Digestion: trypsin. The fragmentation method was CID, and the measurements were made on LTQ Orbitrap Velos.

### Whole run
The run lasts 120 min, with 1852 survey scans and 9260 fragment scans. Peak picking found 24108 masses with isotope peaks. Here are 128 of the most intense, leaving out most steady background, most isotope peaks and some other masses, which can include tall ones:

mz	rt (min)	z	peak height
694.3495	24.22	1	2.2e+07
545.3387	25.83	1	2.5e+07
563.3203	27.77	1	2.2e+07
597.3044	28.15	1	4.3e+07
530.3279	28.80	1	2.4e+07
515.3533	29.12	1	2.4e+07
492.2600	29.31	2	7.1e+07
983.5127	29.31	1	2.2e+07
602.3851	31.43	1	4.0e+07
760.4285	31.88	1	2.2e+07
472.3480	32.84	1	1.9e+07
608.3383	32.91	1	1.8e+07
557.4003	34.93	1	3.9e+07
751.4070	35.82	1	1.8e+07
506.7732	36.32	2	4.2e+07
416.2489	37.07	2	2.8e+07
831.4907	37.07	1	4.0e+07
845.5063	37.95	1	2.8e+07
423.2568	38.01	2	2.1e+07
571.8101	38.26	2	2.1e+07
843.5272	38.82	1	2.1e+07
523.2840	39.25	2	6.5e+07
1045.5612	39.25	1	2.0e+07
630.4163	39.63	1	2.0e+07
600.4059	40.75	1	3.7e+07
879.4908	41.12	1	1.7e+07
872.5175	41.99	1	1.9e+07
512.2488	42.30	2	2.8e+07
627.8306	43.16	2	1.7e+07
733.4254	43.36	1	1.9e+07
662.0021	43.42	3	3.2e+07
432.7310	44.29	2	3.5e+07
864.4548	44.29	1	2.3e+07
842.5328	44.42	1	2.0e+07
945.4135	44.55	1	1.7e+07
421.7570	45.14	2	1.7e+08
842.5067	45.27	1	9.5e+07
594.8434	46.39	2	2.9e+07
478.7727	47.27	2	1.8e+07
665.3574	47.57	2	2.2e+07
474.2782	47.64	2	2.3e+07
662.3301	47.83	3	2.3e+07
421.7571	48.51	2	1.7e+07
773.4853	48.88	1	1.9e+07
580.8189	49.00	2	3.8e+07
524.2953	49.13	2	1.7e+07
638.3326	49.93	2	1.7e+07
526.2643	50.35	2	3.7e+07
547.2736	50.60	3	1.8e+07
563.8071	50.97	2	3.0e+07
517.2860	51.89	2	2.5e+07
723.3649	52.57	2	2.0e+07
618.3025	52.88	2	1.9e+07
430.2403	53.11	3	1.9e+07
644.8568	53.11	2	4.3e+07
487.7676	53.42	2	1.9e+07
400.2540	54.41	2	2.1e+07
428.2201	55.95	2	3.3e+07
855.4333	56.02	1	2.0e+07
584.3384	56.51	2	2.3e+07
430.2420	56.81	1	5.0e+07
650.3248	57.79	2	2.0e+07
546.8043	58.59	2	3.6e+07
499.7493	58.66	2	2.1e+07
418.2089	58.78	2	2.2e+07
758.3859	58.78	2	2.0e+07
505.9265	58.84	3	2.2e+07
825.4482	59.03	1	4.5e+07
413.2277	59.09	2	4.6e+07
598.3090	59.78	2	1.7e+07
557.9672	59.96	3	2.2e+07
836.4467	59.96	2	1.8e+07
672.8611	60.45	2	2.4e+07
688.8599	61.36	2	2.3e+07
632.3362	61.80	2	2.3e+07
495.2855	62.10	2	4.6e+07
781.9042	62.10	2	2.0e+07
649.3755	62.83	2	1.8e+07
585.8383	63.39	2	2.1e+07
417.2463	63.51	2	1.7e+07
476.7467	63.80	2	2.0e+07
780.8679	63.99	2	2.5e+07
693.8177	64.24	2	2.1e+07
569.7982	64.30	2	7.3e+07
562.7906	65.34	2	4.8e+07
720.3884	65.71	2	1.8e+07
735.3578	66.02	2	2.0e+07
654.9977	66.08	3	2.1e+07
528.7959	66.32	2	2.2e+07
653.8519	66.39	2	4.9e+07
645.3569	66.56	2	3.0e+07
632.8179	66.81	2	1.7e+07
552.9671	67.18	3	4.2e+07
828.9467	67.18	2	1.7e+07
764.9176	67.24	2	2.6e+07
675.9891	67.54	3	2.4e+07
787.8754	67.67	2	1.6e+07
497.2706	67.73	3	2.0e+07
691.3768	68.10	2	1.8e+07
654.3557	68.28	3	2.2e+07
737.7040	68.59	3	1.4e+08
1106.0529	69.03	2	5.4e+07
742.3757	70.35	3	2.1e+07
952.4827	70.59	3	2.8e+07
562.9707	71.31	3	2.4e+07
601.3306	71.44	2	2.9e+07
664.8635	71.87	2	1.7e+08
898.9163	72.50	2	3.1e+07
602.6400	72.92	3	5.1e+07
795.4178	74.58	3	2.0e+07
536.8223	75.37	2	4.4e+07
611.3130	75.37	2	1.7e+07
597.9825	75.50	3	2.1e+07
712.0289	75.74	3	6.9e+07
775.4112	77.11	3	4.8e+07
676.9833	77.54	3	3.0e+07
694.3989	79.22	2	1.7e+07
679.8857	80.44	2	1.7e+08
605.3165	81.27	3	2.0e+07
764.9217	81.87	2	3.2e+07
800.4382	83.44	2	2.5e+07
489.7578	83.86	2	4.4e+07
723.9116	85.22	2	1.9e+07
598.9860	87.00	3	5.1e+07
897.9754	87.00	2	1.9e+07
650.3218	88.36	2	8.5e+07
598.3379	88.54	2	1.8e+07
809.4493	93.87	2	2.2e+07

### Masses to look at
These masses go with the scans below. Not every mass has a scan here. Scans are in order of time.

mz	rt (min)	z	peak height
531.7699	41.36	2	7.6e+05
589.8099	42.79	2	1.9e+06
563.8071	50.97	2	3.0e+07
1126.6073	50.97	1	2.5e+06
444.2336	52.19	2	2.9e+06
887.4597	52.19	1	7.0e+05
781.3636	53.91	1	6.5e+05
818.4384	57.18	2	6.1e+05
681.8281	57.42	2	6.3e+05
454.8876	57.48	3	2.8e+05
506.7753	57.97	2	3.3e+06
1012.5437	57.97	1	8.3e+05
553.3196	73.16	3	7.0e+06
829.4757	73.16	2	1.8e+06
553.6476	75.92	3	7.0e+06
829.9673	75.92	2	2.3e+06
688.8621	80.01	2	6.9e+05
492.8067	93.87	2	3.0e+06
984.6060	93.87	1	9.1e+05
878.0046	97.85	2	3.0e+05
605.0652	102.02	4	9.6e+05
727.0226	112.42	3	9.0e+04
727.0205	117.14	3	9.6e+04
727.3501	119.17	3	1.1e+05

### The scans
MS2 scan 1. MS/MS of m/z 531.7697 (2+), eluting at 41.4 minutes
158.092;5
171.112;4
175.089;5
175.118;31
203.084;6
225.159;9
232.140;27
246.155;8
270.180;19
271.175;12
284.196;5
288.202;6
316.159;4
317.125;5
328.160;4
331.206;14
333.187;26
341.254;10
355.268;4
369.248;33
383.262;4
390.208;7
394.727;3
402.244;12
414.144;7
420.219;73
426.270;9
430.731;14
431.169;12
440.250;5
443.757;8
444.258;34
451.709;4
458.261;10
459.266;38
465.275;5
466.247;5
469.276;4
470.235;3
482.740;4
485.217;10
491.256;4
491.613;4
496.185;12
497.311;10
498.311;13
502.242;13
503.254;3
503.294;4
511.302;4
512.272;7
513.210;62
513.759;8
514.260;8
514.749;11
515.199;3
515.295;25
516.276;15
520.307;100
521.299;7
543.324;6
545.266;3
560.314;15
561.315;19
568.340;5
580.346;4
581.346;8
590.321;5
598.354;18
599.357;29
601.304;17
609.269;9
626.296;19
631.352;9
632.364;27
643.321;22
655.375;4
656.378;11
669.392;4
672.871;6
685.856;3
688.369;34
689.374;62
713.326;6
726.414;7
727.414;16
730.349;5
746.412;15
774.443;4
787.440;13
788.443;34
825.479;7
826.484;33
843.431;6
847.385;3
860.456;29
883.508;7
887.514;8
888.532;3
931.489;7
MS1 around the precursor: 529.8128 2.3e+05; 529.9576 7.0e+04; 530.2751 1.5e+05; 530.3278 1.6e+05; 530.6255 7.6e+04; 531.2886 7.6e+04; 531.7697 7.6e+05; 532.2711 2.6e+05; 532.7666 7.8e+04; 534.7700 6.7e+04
Best candidate: MANNVLSSAR
Match probability: 99%
Labelled peaks: 158.092 = y1-NH3 | 175.089 = a2 | 175.118 = y1 | 203.084 = b2 | 246.155 = y2 | 316.159 = y3-NH3 | 317.125 = b3 | 328.160 = internal NNV | 333.187 = y3 | 414.144 = b4-NH3 | 420.219 = y4 | 430.731 = y8 2+ | 431.169 = b4 | 466.247 = y9 2+ | 513.210 = b5-NH3 | 515.295 = y5-H2O | 516.276 = y5-NH3 | 626.296 = b6-NH3 | 632.364 = y6 | 643.321 = b6 | 713.326 = b7-NH3 | 730.349 = b7 | 746.412 = y7 | 843.431 = y8-NH3 | 860.456 = y8 | 931.489 = y9

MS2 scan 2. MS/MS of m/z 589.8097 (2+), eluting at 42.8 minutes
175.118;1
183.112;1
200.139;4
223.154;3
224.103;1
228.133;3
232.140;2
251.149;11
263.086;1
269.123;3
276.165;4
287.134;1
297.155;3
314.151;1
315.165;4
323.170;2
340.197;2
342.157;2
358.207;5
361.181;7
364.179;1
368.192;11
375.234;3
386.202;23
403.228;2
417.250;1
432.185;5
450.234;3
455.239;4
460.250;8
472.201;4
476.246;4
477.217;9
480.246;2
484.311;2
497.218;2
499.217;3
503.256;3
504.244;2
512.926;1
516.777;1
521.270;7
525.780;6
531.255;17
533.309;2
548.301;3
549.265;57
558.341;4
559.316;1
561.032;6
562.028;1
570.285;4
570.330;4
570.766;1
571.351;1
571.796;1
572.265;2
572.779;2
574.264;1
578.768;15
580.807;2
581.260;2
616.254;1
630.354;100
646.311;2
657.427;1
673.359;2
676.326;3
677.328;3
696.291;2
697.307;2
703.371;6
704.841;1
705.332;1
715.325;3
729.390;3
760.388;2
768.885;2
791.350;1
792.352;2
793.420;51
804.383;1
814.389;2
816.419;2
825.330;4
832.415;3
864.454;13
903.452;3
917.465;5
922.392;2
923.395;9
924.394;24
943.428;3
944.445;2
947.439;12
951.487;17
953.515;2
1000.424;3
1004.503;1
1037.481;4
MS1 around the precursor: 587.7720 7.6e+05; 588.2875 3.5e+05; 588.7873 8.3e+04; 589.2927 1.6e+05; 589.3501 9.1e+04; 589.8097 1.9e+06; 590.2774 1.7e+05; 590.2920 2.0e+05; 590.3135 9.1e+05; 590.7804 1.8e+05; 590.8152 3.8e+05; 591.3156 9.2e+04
Best candidate: AGVSAYPSAVTR
Match probability: 99%
Labelled peaks: 175.118 = y1 | 200.139 = a3 | 228.133 = b3 | 276.165 = y2 | 297.155 = b4-H2O | 315.165 = b4 | 358.207 = y3-NH3 | 368.192 = b5-H2O | 375.234 = y3 | 386.202 = b5 | 476.246 = y9 2+ | 516.777 = y10-H2O 2+ | 521.270 = a6 | 525.780 = y10 2+ | 531.255 = b6-H2O | 549.265 = b6 | 580.807 = parent-H2O 2+ | 630.354 = y6 | 646.311 = b7 | 793.420 = y7 | 804.383 = b9 | 864.454 = y8 | 903.452 = b10 | 951.487 = y9 | 1004.503 = b11

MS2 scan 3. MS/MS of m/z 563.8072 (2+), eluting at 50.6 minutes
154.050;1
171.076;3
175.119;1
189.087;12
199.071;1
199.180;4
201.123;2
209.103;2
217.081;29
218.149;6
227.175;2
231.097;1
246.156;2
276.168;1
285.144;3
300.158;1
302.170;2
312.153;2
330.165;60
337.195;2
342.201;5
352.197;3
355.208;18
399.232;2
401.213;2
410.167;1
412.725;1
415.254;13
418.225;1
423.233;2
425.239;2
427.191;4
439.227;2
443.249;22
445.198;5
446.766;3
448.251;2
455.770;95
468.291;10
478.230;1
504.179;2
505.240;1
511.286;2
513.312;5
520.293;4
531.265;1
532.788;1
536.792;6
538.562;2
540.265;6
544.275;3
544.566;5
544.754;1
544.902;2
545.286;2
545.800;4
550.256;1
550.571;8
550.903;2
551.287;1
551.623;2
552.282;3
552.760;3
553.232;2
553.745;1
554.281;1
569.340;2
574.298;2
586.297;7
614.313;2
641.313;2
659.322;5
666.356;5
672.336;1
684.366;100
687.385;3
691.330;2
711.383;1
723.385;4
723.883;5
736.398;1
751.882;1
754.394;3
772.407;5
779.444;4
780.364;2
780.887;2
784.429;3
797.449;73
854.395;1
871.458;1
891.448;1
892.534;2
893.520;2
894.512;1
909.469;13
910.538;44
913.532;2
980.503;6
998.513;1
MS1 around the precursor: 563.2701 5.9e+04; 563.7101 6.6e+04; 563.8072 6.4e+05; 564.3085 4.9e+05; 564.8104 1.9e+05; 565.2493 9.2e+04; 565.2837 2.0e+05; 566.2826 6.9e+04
Best candidate: SELIDTLHAK
Match probability: 99%
Labelled peaks: 189.087 = a2 | 199.071 = b2-H2O | 199.180 = internal LI-CO | 201.123 = y2-NH3 | 209.103 = internal HA | 217.081 = b2 | 218.149 = y2 | 227.175 = internal LI | 276.168 = y5-H2O 2+ | 302.170 = a3 | 312.153 = b3-H2O | 330.165 = b3 | 337.195 = y3-H2O | 342.201 = internal LID | 352.197 = internal TLH | 355.208 = y3 | 399.232 = y7 2+ | 415.254 = a4 | 423.233 = internal TLHA | 425.239 = b4-H2O | 443.249 = b4 | 446.766 = y8-H2O 2+ | 455.770 = y8 2+ | 468.291 = y4 | 511.286 = y9-H2O 2+ | 520.293 = y9 2+ | 540.265 = b5-H2O | 569.340 = y5 | 641.313 = b6-H2O | 659.322 = b6 | 666.356 = y6-H2O | 684.366 = y6 | 754.394 = b7-H2O | 772.407 = b7 | 779.444 = y7-H2O | 797.449 = y7 | 891.448 = b8-H2O | 909.469 = b8 | 910.538 = y8 | 980.503 = b9

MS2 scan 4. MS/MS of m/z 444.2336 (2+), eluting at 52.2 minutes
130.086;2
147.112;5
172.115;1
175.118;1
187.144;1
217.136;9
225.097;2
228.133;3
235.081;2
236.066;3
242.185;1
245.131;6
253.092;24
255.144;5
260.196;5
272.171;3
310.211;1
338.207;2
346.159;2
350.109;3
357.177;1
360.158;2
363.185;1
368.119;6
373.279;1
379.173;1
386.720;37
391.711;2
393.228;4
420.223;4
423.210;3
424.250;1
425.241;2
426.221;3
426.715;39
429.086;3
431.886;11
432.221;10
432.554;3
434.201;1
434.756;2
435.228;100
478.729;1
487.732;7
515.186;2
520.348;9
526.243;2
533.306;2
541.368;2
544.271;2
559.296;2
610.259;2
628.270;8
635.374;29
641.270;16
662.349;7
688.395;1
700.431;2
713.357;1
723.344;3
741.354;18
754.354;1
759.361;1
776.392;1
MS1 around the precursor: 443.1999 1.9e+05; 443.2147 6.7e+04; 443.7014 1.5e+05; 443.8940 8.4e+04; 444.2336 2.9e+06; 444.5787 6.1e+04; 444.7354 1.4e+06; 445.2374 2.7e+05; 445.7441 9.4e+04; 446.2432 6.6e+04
Best candidate: DHDFLLK
Match probability: 99%
Labelled peaks: 130.086 = y1-NH3 | 147.112 = y1 | 225.097 = a2 | 235.081 = b2-H2O | 242.185 = y2-H2O | 253.092 = b2 | 260.196 = y2 | 350.109 = b3-H2O | 368.119 = b3 | 373.279 = y3 | 386.720 = y6 2+ | 435.228 = parent-H2O 2+ | 515.186 = b4 | 520.348 = y4 | 610.259 = b5-H2O | 628.270 = b5 | 635.374 = y5 | 713.357 = a6 | 723.344 = b6-H2O | 741.354 = b6

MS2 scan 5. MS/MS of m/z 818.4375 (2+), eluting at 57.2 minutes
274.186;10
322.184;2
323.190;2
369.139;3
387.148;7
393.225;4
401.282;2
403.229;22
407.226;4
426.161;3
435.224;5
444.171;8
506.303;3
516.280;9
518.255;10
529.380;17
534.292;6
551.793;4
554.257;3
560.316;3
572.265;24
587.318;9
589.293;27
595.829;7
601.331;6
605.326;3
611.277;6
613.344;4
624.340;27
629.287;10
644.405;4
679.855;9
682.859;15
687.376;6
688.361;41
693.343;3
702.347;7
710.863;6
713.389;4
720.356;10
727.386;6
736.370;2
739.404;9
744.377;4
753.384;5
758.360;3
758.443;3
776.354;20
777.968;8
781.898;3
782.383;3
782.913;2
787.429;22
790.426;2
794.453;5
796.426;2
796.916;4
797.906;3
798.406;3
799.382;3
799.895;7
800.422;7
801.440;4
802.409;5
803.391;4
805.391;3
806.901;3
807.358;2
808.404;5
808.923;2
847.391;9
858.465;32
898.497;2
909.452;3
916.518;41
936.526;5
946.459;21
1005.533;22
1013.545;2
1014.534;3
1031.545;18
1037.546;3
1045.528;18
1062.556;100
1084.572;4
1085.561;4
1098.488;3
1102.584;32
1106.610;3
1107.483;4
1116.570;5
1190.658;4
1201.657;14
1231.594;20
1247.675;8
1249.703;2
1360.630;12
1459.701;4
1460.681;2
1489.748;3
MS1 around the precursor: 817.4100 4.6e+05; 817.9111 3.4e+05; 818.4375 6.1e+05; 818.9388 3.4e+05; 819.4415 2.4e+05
Best candidate: GTLYVADTGNDLIRK
Match probability: 99%
Labelled peaks: 407.226 = a4 | 435.224 = b4 | 516.280 = y9 2+ | 529.380 = y4 | 534.292 = b5 | 551.793 = y10 2+ | 587.318 = b6-H2O | 601.331 = y11 2+ | 605.326 = b6 | 644.405 = y5 | 682.859 = y12 2+ | 702.347 = b7-H2O | 720.356 = b7 | 736.370 = b14-H2O 2+ | 739.404 = y13 2+ | 758.443 = y6 | 803.391 = b8-H2O | 898.497 = y8-H2O | 916.518 = y8 | 1013.545 = y9-H2O | 1014.534 = y9-NH3 | 1031.545 = y9 | 1084.572 = y10-H2O | 1085.561 = y10-NH3 | 1102.584 = y10 | 1107.483 = b11 | 1201.657 = y11 | 1489.748 = b14

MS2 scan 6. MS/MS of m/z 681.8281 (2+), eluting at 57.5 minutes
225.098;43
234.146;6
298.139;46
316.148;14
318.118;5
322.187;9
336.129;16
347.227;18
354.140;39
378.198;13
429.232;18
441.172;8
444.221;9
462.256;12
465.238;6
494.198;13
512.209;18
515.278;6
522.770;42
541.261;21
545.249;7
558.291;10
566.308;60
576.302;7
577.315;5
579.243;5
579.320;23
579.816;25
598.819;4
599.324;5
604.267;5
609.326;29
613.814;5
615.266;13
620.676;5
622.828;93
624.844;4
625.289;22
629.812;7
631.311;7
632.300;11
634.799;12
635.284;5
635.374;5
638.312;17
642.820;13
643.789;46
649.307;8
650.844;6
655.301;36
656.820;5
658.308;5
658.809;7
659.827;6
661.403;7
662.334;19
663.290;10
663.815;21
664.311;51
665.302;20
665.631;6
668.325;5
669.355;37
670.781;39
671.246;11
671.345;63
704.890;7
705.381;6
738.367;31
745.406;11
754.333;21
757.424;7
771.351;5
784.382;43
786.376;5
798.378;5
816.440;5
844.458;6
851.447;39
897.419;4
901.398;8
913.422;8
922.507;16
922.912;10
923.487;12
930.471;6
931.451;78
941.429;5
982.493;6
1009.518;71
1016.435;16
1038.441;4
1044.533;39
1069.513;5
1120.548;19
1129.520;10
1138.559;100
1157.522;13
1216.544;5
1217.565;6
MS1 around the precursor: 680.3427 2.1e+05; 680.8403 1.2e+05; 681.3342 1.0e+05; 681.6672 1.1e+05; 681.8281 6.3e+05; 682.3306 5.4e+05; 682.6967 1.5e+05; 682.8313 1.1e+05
Best candidate: SHESALEFDLSK
Match probability: 99%
Labelled peaks: 225.098 = b2 | 234.146 = y2 | 298.139 = internal DLS-H2O | 316.148 = internal DLS | 336.129 = b3-H2O | 347.227 = y3 | 354.140 = b3 | 441.172 = b4 | 462.256 = y4 | 494.198 = b5-H2O | 512.209 = b5 | 609.326 = y5 | 625.289 = b6 | 638.312 = y11 2+ | 738.367 = y6 | 754.333 = b7 | 851.447 = y7 | 901.398 = b8 | 1009.518 = y9 | 1016.435 = b9 | 1120.548 = y10-H2O | 1129.520 = b10 | 1138.559 = y10 | 1216.544 = b11

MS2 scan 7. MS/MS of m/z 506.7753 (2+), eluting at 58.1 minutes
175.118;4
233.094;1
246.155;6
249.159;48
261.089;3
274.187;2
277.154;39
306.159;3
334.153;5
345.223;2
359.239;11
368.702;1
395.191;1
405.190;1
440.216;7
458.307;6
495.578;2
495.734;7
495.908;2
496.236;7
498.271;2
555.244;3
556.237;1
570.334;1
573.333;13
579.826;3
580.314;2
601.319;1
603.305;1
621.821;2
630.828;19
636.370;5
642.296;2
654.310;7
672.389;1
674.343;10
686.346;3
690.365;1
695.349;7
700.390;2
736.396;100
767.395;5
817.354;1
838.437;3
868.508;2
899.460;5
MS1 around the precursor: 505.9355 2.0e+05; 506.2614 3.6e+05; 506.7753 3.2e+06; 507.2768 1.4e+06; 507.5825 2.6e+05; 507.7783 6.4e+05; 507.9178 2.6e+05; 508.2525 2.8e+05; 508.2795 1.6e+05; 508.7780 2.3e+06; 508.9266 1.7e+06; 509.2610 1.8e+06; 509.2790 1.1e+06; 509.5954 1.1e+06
Best candidate: IYYDVIAR
Match probability: 99%
Labelled peaks: 175.118 = y1 | 246.155 = y2 | 249.159 = a2 | 277.154 = b2 | 359.239 = y3 | 368.702 = y6 2+ | 440.216 = b3 | 458.307 = y4 | 555.244 = b4 | 573.333 = y5 | 654.310 = b5 | 736.396 = y6 | 767.395 = b6 | 838.437 = b7 | 899.460 = y7

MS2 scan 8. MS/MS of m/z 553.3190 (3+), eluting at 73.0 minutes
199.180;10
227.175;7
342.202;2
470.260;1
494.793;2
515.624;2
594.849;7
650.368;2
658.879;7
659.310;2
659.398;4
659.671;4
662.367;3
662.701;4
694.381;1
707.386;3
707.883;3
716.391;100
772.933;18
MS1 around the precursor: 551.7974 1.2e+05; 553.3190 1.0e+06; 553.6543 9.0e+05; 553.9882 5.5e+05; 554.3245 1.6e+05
Best candidate: ILDQSLVDIVSTAKR
Match probability: 90%
Labelled peaks: 199.180 = a2 | 227.175 = b2 | 342.202 = b3 | 470.260 = b4 | 494.793 = y9 2+ | 515.624 = y14 3+ | 594.849 = y11 2+ | 650.368 = y12-NH3 2+ | 658.879 = y12 2+ | 707.386 = y13-H2O 2+ | 707.883 = y13-NH3 2+ | 716.391 = y13 2+ | 772.933 = y14 2+

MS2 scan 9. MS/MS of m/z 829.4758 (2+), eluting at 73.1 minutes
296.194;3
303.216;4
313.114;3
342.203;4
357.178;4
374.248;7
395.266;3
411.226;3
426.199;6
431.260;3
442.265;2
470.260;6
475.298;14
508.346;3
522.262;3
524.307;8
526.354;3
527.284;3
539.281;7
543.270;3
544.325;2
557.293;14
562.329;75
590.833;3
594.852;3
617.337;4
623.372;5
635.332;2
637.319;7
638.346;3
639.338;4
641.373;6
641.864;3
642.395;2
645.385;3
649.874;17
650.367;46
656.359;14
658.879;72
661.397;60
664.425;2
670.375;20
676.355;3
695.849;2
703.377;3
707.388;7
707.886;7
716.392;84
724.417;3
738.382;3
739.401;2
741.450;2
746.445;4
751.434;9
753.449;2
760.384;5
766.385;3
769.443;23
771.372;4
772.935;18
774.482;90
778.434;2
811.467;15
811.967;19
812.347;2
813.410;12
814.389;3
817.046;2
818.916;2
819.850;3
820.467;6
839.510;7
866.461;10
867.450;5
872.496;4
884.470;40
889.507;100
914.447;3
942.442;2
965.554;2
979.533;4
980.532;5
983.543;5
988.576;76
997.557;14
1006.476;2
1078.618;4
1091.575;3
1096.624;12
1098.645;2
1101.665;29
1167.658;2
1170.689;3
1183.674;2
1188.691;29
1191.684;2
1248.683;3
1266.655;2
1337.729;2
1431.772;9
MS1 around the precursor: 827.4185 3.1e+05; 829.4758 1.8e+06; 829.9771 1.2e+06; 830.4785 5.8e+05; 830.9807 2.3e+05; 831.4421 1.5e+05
The same neutral mass as scan 8, at another charge and at about the same time. The peaks in common include that scan's b3, b4, y11 2+, y12 2+, y13 2+ and y14 2+.
Best candidate: ILDQSLVDIVSTAKR
Match probability: 99%
Labelled peaks: 303.216 = y2 | 342.203 = b3 | 357.178 = internal LDQ | 374.248 = y3 | 442.265 = a4 | 470.260 = b4 | 475.298 = y4 | 539.281 = b5-H2O | 557.293 = b5 | 562.329 = y5 | 594.852 = y11 2+ | 649.874 = y12-H2O 2+ | 650.367 = y12-NH3 2+ | 658.879 = y12 2+ | 661.397 = y6 | 670.375 = b6 | 707.388 = y13-H2O 2+ | 707.886 = y13-H2O 2+ isotope | 716.392 = y13 2+ | 741.450 = a7 | 751.434 = b7-H2O | 769.443 = b7 | 772.935 = y14 2+ | 774.482 = y7 | 820.467 = parent-H2O 2+ | 866.461 = b8-H2O | 867.450 = b8-NH3 | 884.470 = b8 | 889.507 = y8 | 980.532 = b9-NH3 | 988.576 = y9 | 997.557 = b9 | 1078.618 = b10-H2O | 1096.624 = b10 | 1101.665 = y10 | 1170.689 = y11-H2O | 1188.691 = y11 | 1337.729 = b13-H2O | 1431.772 = y13

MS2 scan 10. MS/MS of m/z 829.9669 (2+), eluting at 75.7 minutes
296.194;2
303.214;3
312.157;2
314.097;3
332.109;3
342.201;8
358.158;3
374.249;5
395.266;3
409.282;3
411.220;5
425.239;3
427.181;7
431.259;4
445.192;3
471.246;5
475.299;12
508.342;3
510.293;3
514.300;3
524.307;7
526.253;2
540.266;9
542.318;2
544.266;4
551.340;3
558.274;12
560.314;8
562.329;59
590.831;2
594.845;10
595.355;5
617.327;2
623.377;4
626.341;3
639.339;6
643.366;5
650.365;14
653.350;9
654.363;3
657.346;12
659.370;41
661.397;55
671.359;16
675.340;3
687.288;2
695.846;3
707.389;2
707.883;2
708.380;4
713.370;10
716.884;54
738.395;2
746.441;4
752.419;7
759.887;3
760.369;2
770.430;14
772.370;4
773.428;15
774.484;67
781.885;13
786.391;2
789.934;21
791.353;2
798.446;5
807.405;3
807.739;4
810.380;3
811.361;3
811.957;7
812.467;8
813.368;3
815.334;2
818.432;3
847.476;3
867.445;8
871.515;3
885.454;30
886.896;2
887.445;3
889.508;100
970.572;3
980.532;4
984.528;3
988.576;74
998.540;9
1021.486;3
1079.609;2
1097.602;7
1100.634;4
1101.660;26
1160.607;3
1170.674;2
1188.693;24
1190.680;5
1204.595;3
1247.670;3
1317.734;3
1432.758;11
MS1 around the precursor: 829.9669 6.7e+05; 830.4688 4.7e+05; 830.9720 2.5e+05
Against scan 9, the neutral mass is about 0.98 Da heavier. Shared peaks include that scan's y5, y6, y7, y8, y9, y10, y11 and y11 2+. Moved by the same mass: scan 9's b4 to 471.246, b5 to 558.274, b6 to 671.359, b7 to 770.430, b8 to 885.454.
Best candidate: ILDQ[+0.9840]SLVDIVSTAKR
Match probability: 99%
Labelled peaks: 303.214 = y2 | 314.097 = internal DQ[+0.9840]S-H2O | 332.109 = internal DQ[+0.9840]S | 342.201 = b3 | 358.158 = internal LDQ[+0.9840] | 374.249 = y3 | 445.192 = internal LDQ[+0.9840]S | 471.246 = b4 | 475.299 = y4 | 540.266 = b5-H2O | 558.274 = b5 | 562.329 = y5 | 594.845 = y11 2+ | 643.366 = a6 | 650.365 = y12-H2O 2+ | 653.350 = b6-H2O | 659.370 = y12 2+ | 661.397 = y6 | 671.359 = b6 | 707.883 = y13-H2O 2+ | 708.380 = y13-H2O 2+ isotope | 716.884 = y13 2+ | 752.419 = b7-H2O | 770.430 = b7 | 773.428 = y14 2+ | 774.484 = y7 | 867.445 = b8-H2O | 885.454 = b8 | 889.508 = y8 | 970.572 = y9-H2O | 980.532 = b9-H2O | 988.576 = y9 | 998.540 = b9 | 1097.602 = b10 | 1101.660 = y10 | 1170.674 = y11-H2O | 1188.693 = y11 | 1317.734 = y12 | 1432.758 = y13

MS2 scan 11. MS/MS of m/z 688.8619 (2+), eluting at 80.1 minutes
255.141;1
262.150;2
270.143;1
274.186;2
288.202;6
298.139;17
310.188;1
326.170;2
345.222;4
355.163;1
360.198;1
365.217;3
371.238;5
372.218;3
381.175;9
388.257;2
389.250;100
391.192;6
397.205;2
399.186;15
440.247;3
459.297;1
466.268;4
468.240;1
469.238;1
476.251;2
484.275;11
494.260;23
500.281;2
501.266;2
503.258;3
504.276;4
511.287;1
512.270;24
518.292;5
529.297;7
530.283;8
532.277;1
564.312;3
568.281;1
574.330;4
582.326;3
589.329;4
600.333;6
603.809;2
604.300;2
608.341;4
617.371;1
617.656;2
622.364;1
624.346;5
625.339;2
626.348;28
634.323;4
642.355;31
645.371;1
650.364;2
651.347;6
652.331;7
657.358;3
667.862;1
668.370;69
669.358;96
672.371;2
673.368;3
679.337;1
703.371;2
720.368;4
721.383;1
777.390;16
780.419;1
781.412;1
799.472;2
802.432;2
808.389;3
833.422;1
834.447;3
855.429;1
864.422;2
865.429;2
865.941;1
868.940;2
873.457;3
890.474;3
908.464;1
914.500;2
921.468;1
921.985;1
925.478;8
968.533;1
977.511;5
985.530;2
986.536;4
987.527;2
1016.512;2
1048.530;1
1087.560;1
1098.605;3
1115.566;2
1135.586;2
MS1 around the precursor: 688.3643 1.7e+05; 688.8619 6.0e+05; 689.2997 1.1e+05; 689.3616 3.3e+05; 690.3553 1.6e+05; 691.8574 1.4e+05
Best candidate: GIASASLGCLLESR
Match probability: 90%
Labelled peaks: 262.150 = y2 | 391.192 = y3 | 469.238 = b6-H2O | 504.276 = y4 | 582.326 = b7-H2O | 600.333 = b7 | 603.809 = y12 2+ | 617.371 = y5 | 651.347 = y13-H2O 2+ | 657.358 = b8 | 720.368 = y6 | 777.390 = y7 | 855.429 = b10-H2O | 873.457 = b10 | 890.474 = y8 | 968.533 = b11-H2O | 977.511 = y9 | 986.536 = b11 | 1048.530 = y10 | 1115.566 = b12 | 1135.586 = y11

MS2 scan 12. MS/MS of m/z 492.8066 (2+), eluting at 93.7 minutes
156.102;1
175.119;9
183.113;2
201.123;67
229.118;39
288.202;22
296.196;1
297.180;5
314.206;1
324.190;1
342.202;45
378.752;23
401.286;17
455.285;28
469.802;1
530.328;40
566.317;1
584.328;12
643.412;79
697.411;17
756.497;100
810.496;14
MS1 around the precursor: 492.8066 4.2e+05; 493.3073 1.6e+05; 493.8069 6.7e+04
Best candidate: DIILELLR
Match probability: 99%
Labelled peaks: 175.119 = y1 | 201.123 = a2 | 229.118 = b2 | 288.202 = y2 | 314.206 = a3 | 324.190 = b3-H2O | 342.202 = b3 | 378.752 = y6 2+ | 401.286 = y3 | 455.285 = b4 | 530.328 = y4 | 566.317 = b5-H2O | 584.328 = b5 | 643.412 = y5 | 697.411 = b6 | 756.497 = y6 | 810.496 = b7

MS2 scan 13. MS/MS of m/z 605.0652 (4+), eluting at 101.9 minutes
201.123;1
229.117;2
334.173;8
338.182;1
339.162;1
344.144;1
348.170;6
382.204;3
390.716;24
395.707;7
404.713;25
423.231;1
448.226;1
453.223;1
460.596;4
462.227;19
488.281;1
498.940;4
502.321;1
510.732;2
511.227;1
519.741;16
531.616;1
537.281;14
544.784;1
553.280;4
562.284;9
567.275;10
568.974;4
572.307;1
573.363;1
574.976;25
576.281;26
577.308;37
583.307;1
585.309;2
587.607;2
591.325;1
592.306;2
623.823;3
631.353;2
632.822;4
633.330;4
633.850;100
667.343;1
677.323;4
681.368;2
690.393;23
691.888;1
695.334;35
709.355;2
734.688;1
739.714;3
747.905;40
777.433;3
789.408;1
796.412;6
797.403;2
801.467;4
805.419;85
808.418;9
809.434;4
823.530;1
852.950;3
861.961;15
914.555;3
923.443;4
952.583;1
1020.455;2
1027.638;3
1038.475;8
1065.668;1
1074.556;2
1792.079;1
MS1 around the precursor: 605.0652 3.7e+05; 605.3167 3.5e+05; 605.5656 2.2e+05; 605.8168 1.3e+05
Best candidate: SIHQ[+0.9840]EVLDDLLDSAYSEIIKK
Match probability: 80%
Labelled peaks: 201.123 = b2 | 229.117 = internal EV | 338.182 = b3 | 339.162 = b6-H2O 2+ | 344.144 = internal LDD | 348.170 = b6 2+ | 395.707 = b7-H2O 2+ | 404.713 = b7 2+ | 453.223 = b8-H2O 2+ | 460.596 = y12 3+ | 462.227 = b8 2+ | 498.940 = y13 3+ | 510.732 = b9-H2O 2+ | 511.227 = b9-NH3 2+ | 519.741 = b9 2+ | 537.281 = y14 3+ | 567.275 = b10-H2O 2+ | 574.976 = y15 3+ | 576.281 = b10 2+ | 577.308 = y10 2+ | 583.307 = y20 4+ | 623.823 = b11-H2O 2+ | 632.822 = b11 2+ | 633.850 = y11 2+ | 667.343 = a6 | 677.323 = b6-H2O | 690.393 = y12 2+ | 695.334 = b6 | 739.714 = y19 3+ | 747.905 = y13 2+ | 796.412 = y14-H2O 2+ | 805.419 = y14 2+ | 808.418 = b7 | 852.950 = y15-H2O 2+ | 861.961 = y15 2+ | 923.443 = b8 | 1020.455 = b9-H2O | 1038.475 = b9

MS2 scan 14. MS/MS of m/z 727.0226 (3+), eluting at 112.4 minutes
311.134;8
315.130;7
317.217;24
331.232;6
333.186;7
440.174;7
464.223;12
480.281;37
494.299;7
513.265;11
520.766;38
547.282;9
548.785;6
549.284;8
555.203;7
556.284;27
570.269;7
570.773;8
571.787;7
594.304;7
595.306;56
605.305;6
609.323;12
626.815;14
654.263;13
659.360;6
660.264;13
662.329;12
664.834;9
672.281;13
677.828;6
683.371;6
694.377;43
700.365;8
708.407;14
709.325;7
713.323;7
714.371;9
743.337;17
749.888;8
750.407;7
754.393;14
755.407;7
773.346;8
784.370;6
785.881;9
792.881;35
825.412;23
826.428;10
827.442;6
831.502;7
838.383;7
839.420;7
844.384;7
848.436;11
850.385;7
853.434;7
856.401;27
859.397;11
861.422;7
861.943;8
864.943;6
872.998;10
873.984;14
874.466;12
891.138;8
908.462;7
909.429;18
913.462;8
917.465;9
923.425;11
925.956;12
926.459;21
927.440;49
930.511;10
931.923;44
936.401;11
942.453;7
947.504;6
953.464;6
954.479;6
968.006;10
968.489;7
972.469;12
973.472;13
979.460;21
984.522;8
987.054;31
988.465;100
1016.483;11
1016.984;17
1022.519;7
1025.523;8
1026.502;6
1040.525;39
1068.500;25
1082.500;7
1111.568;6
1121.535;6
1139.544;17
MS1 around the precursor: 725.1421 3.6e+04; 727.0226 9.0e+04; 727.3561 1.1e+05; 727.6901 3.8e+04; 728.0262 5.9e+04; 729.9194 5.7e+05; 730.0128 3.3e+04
Best candidate: EAQEN[+0.9840]VALAIADQMVDYLGK
Match probability: 95%
Labelled peaks: 311.134 = b3-H2O | 315.130 = internal ADQ | 317.217 = y3 | 440.174 = b4-H2O | 480.281 = y4 | 555.203 = b5-H2O | 570.269 = y10 2+ | 570.773 = y10 2+ isotope | 595.306 = y5 | 626.815 = y11 2+ | 654.263 = b6-H2O | 662.329 = y12 2+ | 672.281 = b6 | 694.377 = y6 | 754.393 = y14 2+ | 825.412 = y7 | 838.383 = b8-H2O | 856.401 = b8 | 909.429 = b9-H2O | 925.956 = y17 2+ | 926.459 = y17 2+ isotope | 927.440 = b9 | 953.464 = y8 | 1016.984 = y19-NH3 2+ | 1022.519 = b10-H2O | 1025.523 = y19 2+ | 1040.525 = b10 | 1068.500 = y9 | 1111.568 = b11 | 1121.535 = y10-H2O | 1139.544 = y10

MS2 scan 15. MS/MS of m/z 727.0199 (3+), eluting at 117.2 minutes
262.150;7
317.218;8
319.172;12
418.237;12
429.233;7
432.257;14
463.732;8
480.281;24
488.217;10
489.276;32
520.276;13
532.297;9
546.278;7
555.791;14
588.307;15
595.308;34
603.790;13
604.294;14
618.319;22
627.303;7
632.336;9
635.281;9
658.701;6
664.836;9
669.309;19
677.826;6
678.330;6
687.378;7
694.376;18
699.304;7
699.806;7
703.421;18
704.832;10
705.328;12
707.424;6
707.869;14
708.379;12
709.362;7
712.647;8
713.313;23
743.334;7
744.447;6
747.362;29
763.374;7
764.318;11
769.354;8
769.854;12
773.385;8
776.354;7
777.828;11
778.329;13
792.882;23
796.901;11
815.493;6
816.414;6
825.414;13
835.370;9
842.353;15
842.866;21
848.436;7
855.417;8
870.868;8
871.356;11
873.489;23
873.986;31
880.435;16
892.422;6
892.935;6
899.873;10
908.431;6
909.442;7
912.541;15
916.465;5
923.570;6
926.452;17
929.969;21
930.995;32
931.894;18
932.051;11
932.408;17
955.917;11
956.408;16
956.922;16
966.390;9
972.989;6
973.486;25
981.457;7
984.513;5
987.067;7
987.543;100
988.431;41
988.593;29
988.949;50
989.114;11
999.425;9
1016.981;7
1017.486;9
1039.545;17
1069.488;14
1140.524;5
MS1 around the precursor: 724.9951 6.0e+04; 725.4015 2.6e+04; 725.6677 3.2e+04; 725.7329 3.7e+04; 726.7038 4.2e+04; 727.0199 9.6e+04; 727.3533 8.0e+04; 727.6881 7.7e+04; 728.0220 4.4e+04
Same precursor as scan 14, but 5 min later. A modification may sit on another residue here, which would move the fragments between the two sites. Recurring here: that scan's y3, y4, y5, y6 and y7.
Best candidate: EAQENVALAIADQ[+0.9840]MVDYLGK
Match probability: 85%
Labelled peaks: 317.218 = y3 | 480.281 = y4 | 595.308 = y5 | 627.303 = y11 2+ | 694.376 = y6 | 825.414 = y7 | 855.417 = b8 | 926.452 = b9 | 1039.545 = b10 | 1069.488 = y9 | 1140.524 = y10

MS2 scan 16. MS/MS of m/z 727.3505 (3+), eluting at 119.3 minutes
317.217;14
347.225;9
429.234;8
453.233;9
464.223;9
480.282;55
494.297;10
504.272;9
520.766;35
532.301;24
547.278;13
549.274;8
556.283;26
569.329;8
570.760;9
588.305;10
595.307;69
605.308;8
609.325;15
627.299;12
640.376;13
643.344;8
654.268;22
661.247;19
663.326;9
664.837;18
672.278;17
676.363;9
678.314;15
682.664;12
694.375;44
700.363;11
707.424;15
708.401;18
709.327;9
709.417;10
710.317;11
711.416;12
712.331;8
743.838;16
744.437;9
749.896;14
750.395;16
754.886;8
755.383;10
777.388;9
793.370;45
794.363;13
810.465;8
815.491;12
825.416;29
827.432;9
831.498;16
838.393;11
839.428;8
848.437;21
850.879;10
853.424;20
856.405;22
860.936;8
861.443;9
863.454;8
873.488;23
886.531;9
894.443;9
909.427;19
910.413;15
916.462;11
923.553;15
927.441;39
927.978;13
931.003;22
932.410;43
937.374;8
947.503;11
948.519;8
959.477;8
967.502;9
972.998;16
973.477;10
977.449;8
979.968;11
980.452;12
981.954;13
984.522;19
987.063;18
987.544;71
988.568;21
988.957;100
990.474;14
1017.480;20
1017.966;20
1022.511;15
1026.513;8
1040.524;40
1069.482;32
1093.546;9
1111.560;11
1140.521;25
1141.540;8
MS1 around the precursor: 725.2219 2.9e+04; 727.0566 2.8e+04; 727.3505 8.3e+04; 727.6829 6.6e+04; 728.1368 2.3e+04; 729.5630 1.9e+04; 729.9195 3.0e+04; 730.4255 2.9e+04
Against scan 14, this peptide measures about 0.98 Da heavier. Shared peaks include scan 14's b9, b10, b11, y3, y4, y5, y6 and y7. Moved by the same mass, divided by the ion's charge: that scan's y9 to 1069.482, y10 to 1140.521, y10 2+ to 570.760, y11 2+ to 627.299, y14 2+ to 754.886.
Best candidate: EAQ[+0.9840]ENVALAIADQ[+0.9840]MVDYLGK
Match probability: 70%
Competing matches: EAQEN[+0.9840]VALAIADQ[+0.9840]MVDYLGK (prob. 25%)
Same sequence; the site is what is uncertain.
Labelled peaks (top candidate): 317.217 = y3 | 480.282 = y4 | 570.760 = y10 2+ | 595.307 = y5 | 627.299 = y11 2+ | 654.268 = b6-H2O | 672.278 = b6 | 676.363 = y6-H2O | 694.375 = y6 | 754.886 = y14 2+ | 755.383 = y14 2+ isotope | 825.416 = y7 | 838.393 = b8-H2O | 856.405 = b8 | 861.443 = y16 2+ | 909.427 = b9-H2O | 910.413 = b9-NH3 | 927.441 = b9 | 990.474 = y18 2+ | 1017.480 = y19-NH3 2+ | 1022.511 = b10-H2O | 1040.524 = b10 | 1069.482 = y9 | 1093.546 = b11-H2O | 1111.560 = b11 | 1140.521 = y10

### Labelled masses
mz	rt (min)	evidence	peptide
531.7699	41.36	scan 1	MANNVLSSAR
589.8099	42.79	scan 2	AGVSAYPSAVTR
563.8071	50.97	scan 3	SELIDTLHAK
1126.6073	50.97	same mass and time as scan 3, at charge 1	SELIDTLHAK
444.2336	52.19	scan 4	DHDFLLK
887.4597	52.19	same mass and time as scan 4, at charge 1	DHDFLLK
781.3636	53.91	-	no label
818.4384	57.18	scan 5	GTLYVADTGNDLIRK
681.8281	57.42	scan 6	SHESALEFDLSK
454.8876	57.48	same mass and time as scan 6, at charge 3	SHESALEFDLSK
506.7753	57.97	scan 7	IYYDVIAR
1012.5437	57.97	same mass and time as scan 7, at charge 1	IYYDVIAR
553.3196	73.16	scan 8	ILDQSLVDIVSTAKR
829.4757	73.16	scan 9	ILDQSLVDIVSTAKR
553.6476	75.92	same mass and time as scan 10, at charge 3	ILDQ[+0.9840]SLVDIVSTAKR
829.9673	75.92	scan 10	ILDQ[+0.9840]SLVDIVSTAKR
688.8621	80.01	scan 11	GIASASLGCLLESR
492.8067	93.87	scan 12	DIILELLR
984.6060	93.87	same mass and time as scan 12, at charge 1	DIILELLR
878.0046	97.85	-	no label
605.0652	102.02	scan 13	SIHQ[+0.9840]EVLDDLLDSAYSEIIKK (uncertain)
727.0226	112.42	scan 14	EAQEN[+0.9840]VALAIADQMVDYLGK
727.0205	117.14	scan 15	EAQENVALAIADQ[+0.9840]MVDYLGK
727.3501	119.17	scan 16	EAQ[+0.9840]ENVALAIADQ[+0.9840]MVDYLGK (site uncertain)